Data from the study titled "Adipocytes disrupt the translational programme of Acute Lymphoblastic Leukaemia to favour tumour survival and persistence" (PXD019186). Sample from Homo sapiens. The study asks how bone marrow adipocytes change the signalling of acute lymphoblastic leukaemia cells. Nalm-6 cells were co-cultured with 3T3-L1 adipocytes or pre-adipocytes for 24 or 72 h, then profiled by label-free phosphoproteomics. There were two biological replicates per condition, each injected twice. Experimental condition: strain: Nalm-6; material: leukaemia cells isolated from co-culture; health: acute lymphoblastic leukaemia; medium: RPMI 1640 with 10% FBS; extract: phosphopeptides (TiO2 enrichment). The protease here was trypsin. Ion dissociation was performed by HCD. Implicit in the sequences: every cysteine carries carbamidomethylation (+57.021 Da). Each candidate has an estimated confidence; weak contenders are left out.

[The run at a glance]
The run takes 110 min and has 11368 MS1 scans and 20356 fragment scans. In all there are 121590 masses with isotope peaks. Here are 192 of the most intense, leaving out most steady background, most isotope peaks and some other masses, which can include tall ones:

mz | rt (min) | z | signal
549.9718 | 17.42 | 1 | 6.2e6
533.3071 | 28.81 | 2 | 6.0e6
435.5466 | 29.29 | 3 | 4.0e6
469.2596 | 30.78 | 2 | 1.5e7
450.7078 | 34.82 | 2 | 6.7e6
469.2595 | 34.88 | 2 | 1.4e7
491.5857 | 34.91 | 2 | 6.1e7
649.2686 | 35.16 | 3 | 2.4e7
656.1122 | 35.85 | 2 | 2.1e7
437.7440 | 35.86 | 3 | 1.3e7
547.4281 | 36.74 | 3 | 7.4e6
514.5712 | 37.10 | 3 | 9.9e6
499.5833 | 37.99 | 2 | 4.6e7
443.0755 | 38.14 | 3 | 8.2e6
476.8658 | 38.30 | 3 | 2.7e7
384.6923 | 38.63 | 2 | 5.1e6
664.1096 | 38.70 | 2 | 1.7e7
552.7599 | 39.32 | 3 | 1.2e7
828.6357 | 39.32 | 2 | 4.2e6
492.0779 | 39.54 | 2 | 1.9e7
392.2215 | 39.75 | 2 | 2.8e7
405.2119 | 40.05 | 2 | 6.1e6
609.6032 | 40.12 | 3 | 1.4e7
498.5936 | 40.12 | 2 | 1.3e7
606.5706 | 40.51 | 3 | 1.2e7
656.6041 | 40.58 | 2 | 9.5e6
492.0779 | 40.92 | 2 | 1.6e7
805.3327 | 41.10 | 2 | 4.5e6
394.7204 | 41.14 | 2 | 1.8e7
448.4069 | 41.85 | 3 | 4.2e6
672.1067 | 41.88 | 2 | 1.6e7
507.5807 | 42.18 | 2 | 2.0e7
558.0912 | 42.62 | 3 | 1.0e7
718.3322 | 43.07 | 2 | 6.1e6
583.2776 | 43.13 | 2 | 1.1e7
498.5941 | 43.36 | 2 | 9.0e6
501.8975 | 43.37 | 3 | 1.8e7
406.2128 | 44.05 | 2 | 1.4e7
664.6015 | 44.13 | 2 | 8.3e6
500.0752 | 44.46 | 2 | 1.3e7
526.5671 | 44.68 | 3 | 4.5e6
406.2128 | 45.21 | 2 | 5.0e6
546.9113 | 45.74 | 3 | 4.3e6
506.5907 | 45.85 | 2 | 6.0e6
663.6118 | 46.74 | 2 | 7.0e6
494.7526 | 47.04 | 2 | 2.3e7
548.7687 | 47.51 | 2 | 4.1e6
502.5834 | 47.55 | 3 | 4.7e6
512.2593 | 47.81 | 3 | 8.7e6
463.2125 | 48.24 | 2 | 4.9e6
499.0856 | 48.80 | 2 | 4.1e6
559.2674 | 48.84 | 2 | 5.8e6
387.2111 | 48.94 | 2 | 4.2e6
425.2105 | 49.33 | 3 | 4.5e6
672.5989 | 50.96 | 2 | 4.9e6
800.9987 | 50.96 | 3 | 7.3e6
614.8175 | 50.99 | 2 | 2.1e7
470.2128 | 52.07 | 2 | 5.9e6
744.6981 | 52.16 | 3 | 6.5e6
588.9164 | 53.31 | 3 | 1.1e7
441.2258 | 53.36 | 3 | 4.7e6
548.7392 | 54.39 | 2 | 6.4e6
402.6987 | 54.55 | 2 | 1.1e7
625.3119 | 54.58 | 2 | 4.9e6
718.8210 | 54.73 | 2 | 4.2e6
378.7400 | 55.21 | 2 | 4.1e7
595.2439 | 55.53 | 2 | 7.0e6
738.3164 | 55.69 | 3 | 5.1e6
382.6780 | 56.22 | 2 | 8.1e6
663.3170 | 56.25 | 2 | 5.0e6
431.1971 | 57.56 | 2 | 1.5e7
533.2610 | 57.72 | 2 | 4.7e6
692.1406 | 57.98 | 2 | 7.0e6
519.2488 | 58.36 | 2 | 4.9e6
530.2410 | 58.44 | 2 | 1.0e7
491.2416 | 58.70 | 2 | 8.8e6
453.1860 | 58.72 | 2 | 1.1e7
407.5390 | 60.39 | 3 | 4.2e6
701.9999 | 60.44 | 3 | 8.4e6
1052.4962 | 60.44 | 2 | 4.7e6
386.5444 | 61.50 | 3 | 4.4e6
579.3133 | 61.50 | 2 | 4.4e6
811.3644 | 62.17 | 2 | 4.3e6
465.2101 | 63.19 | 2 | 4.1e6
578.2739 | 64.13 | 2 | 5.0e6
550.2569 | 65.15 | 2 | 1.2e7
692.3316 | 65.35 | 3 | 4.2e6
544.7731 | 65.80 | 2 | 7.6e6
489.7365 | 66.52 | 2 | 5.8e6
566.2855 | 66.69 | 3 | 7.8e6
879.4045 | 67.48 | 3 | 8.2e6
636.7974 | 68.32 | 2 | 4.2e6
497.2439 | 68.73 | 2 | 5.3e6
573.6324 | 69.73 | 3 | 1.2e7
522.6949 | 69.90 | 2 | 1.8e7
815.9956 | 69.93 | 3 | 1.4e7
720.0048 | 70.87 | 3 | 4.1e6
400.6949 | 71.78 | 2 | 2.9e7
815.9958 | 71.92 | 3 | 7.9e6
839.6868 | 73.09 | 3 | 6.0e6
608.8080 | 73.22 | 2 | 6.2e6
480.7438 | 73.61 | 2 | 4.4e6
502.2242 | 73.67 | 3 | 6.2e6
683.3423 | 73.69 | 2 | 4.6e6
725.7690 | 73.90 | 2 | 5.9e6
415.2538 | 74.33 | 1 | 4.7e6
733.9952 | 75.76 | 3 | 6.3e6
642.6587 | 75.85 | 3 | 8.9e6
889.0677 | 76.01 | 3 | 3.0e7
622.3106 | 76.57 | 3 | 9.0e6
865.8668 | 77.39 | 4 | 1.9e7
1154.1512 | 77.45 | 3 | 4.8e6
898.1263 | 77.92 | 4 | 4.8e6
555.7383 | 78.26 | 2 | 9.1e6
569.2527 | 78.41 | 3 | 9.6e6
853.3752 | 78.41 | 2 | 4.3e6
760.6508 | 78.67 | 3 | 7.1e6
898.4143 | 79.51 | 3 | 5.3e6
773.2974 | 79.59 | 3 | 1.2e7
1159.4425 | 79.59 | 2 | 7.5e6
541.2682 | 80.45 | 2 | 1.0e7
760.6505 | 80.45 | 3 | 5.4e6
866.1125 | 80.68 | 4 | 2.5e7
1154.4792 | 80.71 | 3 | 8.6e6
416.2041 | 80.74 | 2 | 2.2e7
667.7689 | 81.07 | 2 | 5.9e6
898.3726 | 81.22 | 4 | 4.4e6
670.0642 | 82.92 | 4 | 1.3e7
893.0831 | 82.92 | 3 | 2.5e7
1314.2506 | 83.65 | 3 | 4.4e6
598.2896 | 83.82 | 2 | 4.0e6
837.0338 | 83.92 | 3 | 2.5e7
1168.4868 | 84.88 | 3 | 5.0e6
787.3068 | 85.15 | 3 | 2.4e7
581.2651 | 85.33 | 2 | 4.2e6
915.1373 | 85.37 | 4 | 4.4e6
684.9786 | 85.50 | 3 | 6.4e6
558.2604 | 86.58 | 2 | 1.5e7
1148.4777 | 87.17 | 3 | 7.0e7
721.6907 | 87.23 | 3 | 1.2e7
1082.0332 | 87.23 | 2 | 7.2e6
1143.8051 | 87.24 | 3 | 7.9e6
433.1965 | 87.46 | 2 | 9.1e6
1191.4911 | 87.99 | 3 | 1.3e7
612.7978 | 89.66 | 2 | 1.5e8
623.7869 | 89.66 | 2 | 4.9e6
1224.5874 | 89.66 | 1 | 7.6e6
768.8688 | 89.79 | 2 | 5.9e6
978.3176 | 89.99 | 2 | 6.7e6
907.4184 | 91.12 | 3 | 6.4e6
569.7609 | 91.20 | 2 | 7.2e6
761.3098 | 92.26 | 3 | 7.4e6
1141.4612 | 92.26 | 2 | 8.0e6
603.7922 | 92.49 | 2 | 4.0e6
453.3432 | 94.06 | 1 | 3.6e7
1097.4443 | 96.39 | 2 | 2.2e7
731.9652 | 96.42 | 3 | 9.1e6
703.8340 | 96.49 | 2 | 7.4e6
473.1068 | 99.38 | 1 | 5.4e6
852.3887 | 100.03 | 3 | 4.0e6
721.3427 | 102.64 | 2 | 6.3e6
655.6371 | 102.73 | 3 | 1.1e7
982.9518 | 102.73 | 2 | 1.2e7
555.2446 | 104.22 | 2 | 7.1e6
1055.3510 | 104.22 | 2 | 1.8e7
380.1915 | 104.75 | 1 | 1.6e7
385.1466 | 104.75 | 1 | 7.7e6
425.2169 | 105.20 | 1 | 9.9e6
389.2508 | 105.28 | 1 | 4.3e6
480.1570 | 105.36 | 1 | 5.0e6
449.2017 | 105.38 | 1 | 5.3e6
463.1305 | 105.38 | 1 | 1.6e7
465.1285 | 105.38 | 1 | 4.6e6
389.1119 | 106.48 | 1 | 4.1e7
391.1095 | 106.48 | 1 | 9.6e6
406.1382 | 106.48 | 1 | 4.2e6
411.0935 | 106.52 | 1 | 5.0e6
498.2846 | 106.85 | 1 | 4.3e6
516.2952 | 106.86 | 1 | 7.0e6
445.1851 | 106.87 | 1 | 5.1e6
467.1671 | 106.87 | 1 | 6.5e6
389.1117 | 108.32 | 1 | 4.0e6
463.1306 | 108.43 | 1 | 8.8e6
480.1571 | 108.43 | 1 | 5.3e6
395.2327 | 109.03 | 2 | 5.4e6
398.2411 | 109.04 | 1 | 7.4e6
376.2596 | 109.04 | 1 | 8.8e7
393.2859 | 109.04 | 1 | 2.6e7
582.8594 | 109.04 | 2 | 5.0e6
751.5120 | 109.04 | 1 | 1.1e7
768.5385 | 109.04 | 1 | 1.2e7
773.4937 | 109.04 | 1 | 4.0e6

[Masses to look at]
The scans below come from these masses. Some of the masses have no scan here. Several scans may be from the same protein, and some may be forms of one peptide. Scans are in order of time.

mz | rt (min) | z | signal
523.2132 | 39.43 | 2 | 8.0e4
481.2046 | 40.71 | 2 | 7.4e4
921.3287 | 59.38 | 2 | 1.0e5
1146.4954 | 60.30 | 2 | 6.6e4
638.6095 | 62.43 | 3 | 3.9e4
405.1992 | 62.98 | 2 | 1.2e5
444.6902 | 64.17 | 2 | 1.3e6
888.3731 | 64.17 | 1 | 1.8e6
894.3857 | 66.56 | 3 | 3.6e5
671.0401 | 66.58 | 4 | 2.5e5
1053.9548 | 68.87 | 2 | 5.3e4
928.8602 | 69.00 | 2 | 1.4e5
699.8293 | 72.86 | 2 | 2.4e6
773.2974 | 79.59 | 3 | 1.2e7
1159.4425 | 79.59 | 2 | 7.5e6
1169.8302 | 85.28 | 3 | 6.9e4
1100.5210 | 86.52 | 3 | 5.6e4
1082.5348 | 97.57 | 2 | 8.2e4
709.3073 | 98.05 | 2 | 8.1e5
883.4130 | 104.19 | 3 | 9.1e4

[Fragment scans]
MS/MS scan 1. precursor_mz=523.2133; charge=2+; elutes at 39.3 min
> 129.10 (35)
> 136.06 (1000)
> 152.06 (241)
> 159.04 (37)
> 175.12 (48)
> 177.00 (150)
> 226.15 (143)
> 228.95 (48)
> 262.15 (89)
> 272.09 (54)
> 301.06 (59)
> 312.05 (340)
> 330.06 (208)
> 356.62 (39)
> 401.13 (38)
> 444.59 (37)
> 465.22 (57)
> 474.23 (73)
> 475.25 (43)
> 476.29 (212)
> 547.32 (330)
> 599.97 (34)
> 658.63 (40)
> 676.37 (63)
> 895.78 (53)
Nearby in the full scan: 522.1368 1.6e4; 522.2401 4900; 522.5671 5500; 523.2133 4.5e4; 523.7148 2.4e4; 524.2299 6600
What it could be: {"S(ph)DSEATISR": "possible", "SDS(ph)EATISR": "possible"}
From: Centrosomal protein of 170 kDa (CEP170, Q5SW79)
Matched peaks for the first candidate:
175.12 → y1
262.15 → y2
476.29 → y4
547.32 → y5
676.37 → y6
272.09 → b3-H3PO4
401.13 → b4-H3PO4
474.23 → precursor-H3PO4^2+

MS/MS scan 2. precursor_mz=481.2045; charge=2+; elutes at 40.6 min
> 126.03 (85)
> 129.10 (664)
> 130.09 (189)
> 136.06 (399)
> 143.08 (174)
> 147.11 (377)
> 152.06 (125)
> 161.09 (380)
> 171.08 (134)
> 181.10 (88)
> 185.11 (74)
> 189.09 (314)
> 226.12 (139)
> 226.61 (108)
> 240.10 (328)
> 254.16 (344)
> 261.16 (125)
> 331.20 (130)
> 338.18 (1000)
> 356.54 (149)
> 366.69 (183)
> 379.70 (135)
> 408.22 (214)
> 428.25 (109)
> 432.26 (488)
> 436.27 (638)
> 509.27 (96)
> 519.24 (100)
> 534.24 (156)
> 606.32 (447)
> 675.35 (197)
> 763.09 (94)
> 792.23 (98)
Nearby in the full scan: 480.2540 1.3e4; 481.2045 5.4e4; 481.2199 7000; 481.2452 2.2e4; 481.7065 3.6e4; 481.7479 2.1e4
What it could be: {"STS(ph)PTFNK": "confident"}
From: Fanconi anemia group J protein (BRIP1, Q9BX63)
Matched peaks:
147.11 → y1
261.16 → y2
408.22 → y3
509.27 → y4
606.32 → y5
189.09 → b2
129.10 → y1-H2O
130.09 → y1-NH3
675.35 → y6-H3PO4
338.18 → y6-H3PO4^2+
171.08 → b2-H2O
161.09 → a2

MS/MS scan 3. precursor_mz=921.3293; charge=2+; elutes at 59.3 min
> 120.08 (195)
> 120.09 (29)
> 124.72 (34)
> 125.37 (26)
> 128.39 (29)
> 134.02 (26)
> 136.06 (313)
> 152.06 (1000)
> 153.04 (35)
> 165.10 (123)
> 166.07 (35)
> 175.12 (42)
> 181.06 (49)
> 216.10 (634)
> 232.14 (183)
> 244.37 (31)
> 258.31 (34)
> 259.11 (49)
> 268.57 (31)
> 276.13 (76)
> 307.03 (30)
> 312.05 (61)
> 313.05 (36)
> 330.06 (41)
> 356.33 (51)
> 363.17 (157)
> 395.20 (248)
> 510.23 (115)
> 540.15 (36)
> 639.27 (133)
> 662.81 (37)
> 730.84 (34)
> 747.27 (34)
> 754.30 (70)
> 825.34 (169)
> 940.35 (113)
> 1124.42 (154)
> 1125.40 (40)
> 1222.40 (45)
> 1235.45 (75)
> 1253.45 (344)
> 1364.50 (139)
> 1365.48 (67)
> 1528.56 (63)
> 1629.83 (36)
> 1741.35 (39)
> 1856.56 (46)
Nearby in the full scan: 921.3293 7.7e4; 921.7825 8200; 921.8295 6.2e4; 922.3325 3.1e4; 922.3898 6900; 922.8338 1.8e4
What it could be: {"SQFQES(ph)DDADEDYGR": "confident"}
From: Nuclear ubiquitous casein and cyclin-dependent kinase substrate 1 (NUCKS1, Q9H1E3)
Matched peaks:
175.12 → y1
232.14 → y2
395.20 → y3
510.23 → y4
639.27 → y5
754.30 → y6
825.34 → y7
1222.40 → y10
216.10 → b2
363.17 → b3
1124.42 → y10-H3PO4
1253.45 → y11-H3PO4
276.13 → internal-QF
120.08 → imm(F)

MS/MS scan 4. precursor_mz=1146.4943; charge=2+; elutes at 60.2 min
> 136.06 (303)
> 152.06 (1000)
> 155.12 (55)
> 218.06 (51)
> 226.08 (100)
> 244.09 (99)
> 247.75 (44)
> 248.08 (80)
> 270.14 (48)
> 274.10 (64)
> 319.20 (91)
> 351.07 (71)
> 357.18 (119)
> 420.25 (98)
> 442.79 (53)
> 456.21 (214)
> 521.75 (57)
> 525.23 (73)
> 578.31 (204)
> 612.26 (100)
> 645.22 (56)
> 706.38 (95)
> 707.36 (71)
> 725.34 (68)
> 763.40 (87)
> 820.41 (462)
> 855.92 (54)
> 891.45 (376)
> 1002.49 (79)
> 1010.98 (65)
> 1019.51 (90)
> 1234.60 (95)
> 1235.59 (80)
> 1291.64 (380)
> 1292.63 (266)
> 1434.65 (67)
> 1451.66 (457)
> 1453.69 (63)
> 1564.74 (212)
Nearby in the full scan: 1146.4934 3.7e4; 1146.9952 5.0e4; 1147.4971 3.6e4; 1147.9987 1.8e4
What it could be: {"SSSIS(ph)GEICGSQQAGGGAGTTTAK": "unlikely", "SSS(ph)ISGEICGSQQAGGGAGTTTAK": "unlikely", "SS(ph)SISGEICGSQQAGGGAGTTTAK": "unlikely", "S(ph)SSISGEICGSQQAGGGAGTTTAK": "unlikely"}
From: Regulating synaptic membrane exocytosis protein 3 (RIMS3, Q9UJD0)
Matched peaks for the first candidate:
319.20 → y3
420.25 → y4
578.31 → y6
706.38 → y8
763.40 → y9
820.41 → y10
891.45 → y11
1019.51 → y12
1234.60 → y14
1291.64 → y15
1451.66 → y16
1564.74 → y17
1002.49 → y12-NH3
1434.65 → y16-NH3
244.09 → b3-H2O
357.18 → b4-H2O

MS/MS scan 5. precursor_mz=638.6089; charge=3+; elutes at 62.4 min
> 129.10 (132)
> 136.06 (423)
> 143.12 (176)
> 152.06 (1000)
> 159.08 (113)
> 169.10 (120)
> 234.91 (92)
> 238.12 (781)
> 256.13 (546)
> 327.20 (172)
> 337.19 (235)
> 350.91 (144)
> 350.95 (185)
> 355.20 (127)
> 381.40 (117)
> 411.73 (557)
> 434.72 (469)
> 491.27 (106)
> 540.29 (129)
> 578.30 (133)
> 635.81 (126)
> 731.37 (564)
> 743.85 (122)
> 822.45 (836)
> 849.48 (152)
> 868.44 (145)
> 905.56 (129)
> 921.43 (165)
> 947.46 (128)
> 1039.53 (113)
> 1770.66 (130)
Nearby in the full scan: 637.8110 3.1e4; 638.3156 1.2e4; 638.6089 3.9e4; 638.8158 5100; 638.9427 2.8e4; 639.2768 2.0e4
What it could be: {"NSQS(ph)FDSSLHGAGNGISR": "likely", "NS(ph)QSFDSSLHGAGNGISR": "unlikely"}
From: SLAIN motif-containing protein 1 (SLAIN1, Q8ND83)
Matched peaks for the first candidate:
731.37 → y8
868.44 → y9
434.72 → y9^2+
491.27 → y10^2+
578.30 → y12^2+
635.81 → y13^2+
743.85 → y15-H3PO4^2+

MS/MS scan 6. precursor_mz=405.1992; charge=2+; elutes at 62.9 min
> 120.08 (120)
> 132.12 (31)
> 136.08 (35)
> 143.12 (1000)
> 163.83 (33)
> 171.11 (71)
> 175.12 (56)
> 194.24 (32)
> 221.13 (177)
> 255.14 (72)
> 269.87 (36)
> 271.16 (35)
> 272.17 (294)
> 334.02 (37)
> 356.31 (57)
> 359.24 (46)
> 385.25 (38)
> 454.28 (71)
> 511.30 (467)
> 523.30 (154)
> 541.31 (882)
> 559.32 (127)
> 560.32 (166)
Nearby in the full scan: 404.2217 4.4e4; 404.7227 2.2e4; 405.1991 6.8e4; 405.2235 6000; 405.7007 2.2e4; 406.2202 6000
What it could be: {"GISS(ph)LPR": "likely", "GIS(ph)SLPR": "unlikely"}
From: LIM domain only protein 7 (LMO7, Q8WWI1)
Matched peaks for the first candidate:
175.12 → y1
272.17 → y2
385.25 → y3
171.11 → b2
255.14 → y2-NH3
454.28 → y4-H3PO4
541.31 → y5-H3PO4
271.16 → y5-H3PO4^2+
143.12 → a2

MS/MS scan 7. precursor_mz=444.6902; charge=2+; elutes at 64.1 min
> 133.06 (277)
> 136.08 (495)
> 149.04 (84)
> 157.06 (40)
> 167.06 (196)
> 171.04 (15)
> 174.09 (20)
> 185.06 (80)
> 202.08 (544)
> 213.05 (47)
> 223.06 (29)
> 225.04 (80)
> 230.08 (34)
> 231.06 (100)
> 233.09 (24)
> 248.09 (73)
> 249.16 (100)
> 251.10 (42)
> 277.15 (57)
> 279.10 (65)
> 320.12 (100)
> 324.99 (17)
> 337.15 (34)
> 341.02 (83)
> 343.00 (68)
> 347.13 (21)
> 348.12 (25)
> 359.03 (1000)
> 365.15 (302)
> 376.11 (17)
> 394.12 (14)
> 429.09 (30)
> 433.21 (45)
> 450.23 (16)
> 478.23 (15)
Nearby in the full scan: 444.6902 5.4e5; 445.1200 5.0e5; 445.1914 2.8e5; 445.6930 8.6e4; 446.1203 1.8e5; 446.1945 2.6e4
What it could be: {"SNYLYDN": "confident"}
From: Histatin-3 (HTN3, P15516) (or a close relative)
Matched peaks:
133.06 → y1
248.09 → y2
202.08 → b2
365.15 → b3
478.23 → b4
230.08 → y2-H2O
231.06 → y2-NH3
394.12 → y3-NH3
185.06 → b2-NH3
347.13 → b3-H2O
348.12 → b3-NH3
174.09 → a2
337.15 → a3
450.23 → a4
249.16 → internal-YL-CO
251.10 → internal-YD-CO
277.15 → internal-YL
279.10 → internal-YD
136.08 → imm(Y)

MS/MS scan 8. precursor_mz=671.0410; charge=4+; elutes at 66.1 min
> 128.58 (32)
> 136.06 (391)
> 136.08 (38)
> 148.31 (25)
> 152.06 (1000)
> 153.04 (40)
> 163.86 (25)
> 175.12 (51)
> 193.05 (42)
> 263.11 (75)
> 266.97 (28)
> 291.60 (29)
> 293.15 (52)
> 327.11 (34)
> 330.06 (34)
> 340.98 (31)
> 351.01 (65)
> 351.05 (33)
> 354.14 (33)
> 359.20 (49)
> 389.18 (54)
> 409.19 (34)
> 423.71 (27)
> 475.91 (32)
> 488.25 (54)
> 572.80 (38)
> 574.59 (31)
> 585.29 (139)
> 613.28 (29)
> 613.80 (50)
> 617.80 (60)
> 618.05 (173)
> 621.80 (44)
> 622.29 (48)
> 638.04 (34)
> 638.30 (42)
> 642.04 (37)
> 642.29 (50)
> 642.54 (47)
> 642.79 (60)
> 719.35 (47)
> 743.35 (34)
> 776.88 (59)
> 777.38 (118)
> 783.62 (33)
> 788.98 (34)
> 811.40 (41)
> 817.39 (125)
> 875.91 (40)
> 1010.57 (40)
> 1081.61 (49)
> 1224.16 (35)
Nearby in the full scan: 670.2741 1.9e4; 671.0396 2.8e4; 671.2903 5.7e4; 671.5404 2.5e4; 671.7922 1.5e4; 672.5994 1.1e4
What it could be: {"QQDLHLES(ph)PQRQPEYS(ph)PESPR": "probable"}
From: Coiled-coil domain-containing protein 86 (CCDC86, Q9H6F5)
Matched peaks:
175.12 → y1
359.20 → y3
488.25 → y4
585.29 → y5
293.15 → y5^2+
622.29 → b5
817.39 → y7-H3PO4
409.19 → y7-H3PO4^2+
776.88 → y13-H3PO4^2+
354.14 → b3-H2O
423.71 → b7-H2O^2+
136.08 → imm(Y)

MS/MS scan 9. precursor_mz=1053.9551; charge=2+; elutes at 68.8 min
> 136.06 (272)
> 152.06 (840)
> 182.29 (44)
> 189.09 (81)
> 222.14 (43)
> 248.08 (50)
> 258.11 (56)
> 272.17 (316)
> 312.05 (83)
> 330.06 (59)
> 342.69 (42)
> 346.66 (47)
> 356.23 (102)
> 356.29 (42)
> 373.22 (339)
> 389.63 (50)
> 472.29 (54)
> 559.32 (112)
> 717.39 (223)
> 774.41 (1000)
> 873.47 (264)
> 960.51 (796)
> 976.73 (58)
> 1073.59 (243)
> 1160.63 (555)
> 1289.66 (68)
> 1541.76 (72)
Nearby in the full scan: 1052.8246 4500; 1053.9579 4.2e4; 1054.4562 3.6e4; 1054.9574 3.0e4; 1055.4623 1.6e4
What it could be: {"TSSTCS(ph)NESLSVGGTSVTPR": "possible", "TSS(ph)TCSNESLSVGGTSVTPR": "unlikely", "TSST(ph)CSNESLSVGGTSVTPR": "unlikely"}
From: TBC1 domain family member 4 (TBC1D4, O60343)
Matched peaks for the first candidate:
272.17 → y2
373.22 → y3
472.29 → y4
559.32 → y5
717.39 → y7
774.41 → y8
873.47 → y9
960.51 → y10
1073.59 → y11
1160.63 → y12
1289.66 → y13
189.09 → b2
258.11 → b3-H2O

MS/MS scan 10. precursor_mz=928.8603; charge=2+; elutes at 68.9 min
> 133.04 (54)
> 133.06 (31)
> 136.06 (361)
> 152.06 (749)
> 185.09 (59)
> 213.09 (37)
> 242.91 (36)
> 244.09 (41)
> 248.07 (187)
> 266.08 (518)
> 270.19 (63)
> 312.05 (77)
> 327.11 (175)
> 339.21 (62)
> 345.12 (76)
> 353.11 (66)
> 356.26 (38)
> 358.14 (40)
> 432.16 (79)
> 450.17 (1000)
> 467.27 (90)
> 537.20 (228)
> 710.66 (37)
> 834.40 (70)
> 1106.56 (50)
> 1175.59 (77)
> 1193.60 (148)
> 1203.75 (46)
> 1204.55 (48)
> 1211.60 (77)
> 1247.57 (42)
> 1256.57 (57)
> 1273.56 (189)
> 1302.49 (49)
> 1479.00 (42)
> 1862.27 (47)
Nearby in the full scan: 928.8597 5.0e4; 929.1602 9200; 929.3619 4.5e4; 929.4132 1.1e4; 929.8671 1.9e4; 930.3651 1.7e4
What it could be: {"RLS(ph)QS(ph)SLESATSPSCS": "unlikely", "RLS(ph)QSS(ph)LESATSPSCS": "unlikely", "RLS(ph)QSSLES(ph)ATSPSCS": "unlikely"}
From: Regulating synaptic membrane exocytosis protein 3 (RIMS3, Q9UJD0)
Matched peaks for the first candidate:
266.08 → y2
353.11 → y3
450.17 → y4
537.20 → y5
270.19 → b2
248.07 → y2-H2O
432.16 → y4-H2O
339.21 → b3-H3PO4
467.27 → b4-H3PO4
185.09 → internal-SP
327.11 → internal-PSC-H2O
345.12 → internal-PSC
133.04 → imm(C(cam))

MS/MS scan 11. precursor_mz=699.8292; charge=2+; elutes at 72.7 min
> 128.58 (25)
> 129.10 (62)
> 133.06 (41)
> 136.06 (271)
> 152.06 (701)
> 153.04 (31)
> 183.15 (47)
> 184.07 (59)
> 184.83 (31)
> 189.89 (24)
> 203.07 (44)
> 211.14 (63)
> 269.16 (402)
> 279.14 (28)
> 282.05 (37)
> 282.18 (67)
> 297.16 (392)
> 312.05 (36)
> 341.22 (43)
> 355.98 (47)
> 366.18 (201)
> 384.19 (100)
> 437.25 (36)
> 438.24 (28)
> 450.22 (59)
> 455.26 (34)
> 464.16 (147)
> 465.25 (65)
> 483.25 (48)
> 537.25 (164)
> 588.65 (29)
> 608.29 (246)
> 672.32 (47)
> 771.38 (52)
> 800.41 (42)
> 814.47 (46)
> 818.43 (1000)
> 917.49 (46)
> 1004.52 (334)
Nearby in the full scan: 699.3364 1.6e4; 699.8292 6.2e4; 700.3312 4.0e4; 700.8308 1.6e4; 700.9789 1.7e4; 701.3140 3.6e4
What it could be: {"NS(ph)ISVPIASTSDK": "confident"}
From: Perilipin-1 (PLIN1, O60240)
Matched peaks:
450.22 → y4
537.25 → y5
608.29 → y6
818.43 → y8
917.49 → y9
1004.52 → y10
282.05 → b2
129.10 → y1-H2O
800.41 → y8-H2O
184.07 → b2-H3PO4
297.16 → b3-H3PO4
384.19 → b4-H3PO4
464.16 → b4-H2O
483.25 → b5-H3PO4
183.15 → internal-PI-CO
203.07 → internal-SD
211.14 → internal-PI
282.18 → internal-PIA

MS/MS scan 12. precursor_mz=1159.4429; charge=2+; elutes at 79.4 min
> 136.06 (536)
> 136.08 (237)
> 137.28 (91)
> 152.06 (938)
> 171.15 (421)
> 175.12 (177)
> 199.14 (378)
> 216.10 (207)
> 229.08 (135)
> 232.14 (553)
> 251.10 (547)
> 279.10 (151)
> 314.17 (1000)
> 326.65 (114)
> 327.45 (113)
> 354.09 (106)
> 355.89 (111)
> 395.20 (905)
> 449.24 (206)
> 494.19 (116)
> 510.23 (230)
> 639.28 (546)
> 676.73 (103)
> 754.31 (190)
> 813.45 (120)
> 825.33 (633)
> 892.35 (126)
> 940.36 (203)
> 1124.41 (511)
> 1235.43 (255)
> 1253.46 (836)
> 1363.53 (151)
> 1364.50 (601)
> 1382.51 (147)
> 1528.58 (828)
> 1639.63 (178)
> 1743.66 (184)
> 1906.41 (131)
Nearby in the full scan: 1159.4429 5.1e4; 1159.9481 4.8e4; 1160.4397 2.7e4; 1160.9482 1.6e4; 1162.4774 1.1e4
Compared with scan 3, the neutral mass is about 476.23 Da heavier. Shared peaks include scan 3's y1, y2, y3, y4, y5, y6 and y7.
What it could be: {"VVDYSQFQES(ph)DDADEDYGR": "confident"}
From: Nuclear ubiquitous casein and cyclin-dependent kinase substrate 1 (NUCKS1, Q9H1E3)
Matched peaks:
175.12 → y1
232.14 → y2
395.20 → y3
510.23 → y4
639.28 → y5
754.31 → y6
825.33 → y7
940.36 → y8
199.14 → b2
314.17 → b3
1124.41 → y10-H3PO4
1253.46 → y11-H3PO4
1528.58 → y13-H3PO4
1743.66 → y15-H3PO4
171.15 → a2
216.10 → internal-SQ
251.10 → internal-YS
279.10 → internal-DY
136.08 → imm(Y)

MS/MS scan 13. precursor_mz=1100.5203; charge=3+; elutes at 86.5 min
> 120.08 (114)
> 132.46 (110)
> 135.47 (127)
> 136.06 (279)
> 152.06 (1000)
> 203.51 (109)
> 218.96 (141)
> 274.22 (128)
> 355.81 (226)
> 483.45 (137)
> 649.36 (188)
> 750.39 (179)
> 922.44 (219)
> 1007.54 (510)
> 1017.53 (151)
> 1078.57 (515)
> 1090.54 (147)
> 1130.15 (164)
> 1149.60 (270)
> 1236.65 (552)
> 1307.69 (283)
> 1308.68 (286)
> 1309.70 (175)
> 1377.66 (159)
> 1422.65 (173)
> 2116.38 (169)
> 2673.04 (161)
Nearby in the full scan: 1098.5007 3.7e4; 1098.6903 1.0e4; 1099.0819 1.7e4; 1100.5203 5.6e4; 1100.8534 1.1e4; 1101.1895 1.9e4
What it could be: {"NQENVSHLSVSSAS(ph)PTSSVASAAGSITSSSLQK as its M+1 isotope": "possible", "NQENVSHLS(ph)VSSASPTSSVASAAGSITSSSLQK as its M+1 isotope": "unlikely", "NQENVSHLSVSS(ph)ASPTSSVASAAGSITSSSLQK as its M+1 isotope": "unlikely", "NQENVSHLSVS(ph)SASPTSSVASAAGSITSSSLQK as its M+1 isotope": "unlikely"}
From: Protein AF-10 (MLLT10, P55197), if the peptide is right
Matched peaks for the first candidate:
649.36 → y6
750.39 → y7
1007.54 → y10
1078.57 → y11
1149.60 → y12
1236.65 → y13
1307.69 → y14
922.44 → b8
1090.54 → b10-H2O
1422.65 → b14-H3PO4
1308.68 → y14 13C

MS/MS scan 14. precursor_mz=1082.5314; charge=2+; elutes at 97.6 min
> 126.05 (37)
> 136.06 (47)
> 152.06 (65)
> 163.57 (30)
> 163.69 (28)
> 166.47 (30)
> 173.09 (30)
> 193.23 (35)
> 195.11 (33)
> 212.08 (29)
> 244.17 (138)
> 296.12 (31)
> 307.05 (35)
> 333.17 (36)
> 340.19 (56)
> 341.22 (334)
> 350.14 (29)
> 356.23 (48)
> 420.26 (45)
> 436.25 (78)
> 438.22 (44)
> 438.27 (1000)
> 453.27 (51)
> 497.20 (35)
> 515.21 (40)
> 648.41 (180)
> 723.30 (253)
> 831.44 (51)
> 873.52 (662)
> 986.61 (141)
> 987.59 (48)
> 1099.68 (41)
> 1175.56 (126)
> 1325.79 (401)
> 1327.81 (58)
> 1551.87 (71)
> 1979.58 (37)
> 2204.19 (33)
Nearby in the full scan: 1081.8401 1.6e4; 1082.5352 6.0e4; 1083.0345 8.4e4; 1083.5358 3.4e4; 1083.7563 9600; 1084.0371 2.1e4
What it could be: {"ATGDTS(ph)PEPELLPGAPLPPPK": "likely", "ATGDT(ph)SPEPELLPGAPLPPPK": "unlikely"}
From: Eukaryotic translation initiation factor 3 subunit G (EIF3G, O75821)
Matched peaks for the first candidate:
244.17 → y2
341.22 → y3
438.27 → y4
648.41 → y6
873.52 → y9
986.61 → y10
1099.68 → y11
1325.79 → y13
1551.87 → y15
173.09 → b2
420.26 → y4-H2O
515.21 → b6-H3PO4
195.11 → internal-PP
340.19 → internal-PEL
436.25 → internal-PGAPL
453.27 → internal-PELL

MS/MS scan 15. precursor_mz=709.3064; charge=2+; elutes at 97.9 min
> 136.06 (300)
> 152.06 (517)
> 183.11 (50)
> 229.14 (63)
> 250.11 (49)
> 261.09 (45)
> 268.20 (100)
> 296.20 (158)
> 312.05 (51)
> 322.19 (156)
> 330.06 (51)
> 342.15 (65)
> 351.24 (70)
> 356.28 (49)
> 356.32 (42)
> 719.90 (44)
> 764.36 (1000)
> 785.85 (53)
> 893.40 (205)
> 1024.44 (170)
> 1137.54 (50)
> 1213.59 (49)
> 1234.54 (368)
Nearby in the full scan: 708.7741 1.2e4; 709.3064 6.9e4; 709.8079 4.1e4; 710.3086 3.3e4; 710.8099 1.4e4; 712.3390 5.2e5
What it could be: {"LS(ph)LMEPESEFR": "confident"}
From: Perilipin-1 (PLIN1, O60240)
Matched peaks:
322.19 → y2
764.36 → y6
893.40 → y7
1024.44 → y8
183.11 → b2-H3PO4
296.20 → b3-H3PO4
261.09 → internal-ME

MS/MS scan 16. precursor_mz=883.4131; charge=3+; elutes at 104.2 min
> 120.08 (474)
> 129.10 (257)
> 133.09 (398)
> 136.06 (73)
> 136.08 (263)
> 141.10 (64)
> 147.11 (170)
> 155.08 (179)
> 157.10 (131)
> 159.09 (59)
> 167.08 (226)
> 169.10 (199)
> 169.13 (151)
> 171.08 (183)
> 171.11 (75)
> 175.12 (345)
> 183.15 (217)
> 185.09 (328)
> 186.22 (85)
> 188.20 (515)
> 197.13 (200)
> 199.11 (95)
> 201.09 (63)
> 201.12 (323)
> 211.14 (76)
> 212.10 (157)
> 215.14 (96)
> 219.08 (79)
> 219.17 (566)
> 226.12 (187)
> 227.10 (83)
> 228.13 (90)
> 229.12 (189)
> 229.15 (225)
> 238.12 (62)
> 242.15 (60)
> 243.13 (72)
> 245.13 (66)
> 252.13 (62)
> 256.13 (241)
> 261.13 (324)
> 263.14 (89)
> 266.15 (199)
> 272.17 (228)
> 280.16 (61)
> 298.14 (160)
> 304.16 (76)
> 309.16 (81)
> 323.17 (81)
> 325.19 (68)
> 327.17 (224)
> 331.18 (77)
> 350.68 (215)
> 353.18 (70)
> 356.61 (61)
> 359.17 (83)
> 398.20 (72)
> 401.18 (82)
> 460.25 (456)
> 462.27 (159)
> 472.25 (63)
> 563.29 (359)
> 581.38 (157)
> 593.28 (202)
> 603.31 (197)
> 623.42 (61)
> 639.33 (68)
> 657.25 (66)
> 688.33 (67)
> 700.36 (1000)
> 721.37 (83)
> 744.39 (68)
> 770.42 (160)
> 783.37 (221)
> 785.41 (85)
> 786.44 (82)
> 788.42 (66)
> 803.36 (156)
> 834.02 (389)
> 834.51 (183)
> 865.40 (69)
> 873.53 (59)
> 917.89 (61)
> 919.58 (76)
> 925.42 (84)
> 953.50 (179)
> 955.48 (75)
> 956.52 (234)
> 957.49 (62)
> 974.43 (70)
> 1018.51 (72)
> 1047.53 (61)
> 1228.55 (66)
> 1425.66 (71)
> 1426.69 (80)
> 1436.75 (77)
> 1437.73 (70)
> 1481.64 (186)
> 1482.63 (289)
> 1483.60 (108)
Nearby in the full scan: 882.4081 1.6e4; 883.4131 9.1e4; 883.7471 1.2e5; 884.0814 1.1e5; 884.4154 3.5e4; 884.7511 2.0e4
What it could be: no peptide assigned

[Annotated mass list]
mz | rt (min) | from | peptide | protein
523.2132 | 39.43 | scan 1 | S(ph)DSEATISR (site uncertain) | CEP170
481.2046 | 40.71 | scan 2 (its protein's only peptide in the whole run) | STS(ph)PTFNK | BRIP1 (rests on one peptide)
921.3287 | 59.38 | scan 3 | SQFQES(ph)DDADEDYGR | NUCKS1
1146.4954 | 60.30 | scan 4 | SSSIS(ph)GEICGSQQAGGGAGTTTAK (site uncertain) | RIMS3
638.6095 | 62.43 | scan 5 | NSQS(ph)FDSSLHGAGNGISR (site uncertain) | SLAIN1
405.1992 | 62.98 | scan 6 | GISS(ph)LPR (site uncertain) | LMO7
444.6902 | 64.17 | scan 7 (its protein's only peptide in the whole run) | SNYLYDN | HTN3 (or a close relative) (rests on one peptide)
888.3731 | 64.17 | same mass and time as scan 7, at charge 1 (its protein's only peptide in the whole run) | SNYLYDN | HTN3 (or a close relative) (rests on one peptide)
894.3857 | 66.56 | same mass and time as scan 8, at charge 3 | QQDLHLES(ph)PQRQPEYS(ph)PESPR | CCDC86
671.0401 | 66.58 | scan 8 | QQDLHLES(ph)PQRQPEYS(ph)PESPR | CCDC86
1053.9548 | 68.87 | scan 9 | TSSTCS(ph)NESLSVGGTSVTPR (site uncertain) | TBC1D4
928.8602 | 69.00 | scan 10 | RLS(ph)QS(ph)SLESATSPSCS (site uncertain) | RIMS3
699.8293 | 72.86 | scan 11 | NS(ph)ISVPIASTSDK | PLIN1
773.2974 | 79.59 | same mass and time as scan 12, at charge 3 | VVDYSQFQES(ph)DDADEDYGR | NUCKS1
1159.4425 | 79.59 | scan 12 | VVDYSQFQES(ph)DDADEDYGR | NUCKS1
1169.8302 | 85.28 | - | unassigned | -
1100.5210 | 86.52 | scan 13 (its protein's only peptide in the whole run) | NQENVSHLSVSSAS(ph)PTSSVASAAGSITSSSLQK as its M+1 isotope (only a guess) | MLLT10, if the peptide is right (rests on one peptide)
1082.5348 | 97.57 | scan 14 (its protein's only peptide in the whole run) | ATGDTS(ph)PEPELLPGAPLPPPK (site uncertain) | EIF3G (rests on one peptide)
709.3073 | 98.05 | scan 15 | LS(ph)LMEPESEFR | PLIN1
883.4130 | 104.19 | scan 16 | unassigned | -

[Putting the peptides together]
- Scans 3 and 12: 2 peptides of Nuclear ubiquitous casein and cyclin-dependent kinase substrate 1 (NUCKS1, Q9H1E3). These scans cover residues 10-28 of its 243 residues.
- Scans 4 and 10: 2 peptides of Regulating synaptic membrane exocytosis protein 3 (RIMS3, Q9UJD0). These scans cover residues 20-43 and 293-308 of its 308 residues.
- Scans 11 and 15: 2 peptides of Perilipin-1 (PLIN1, O60240). These scans cover residues 129-141 and 407-417 of its 522 residues.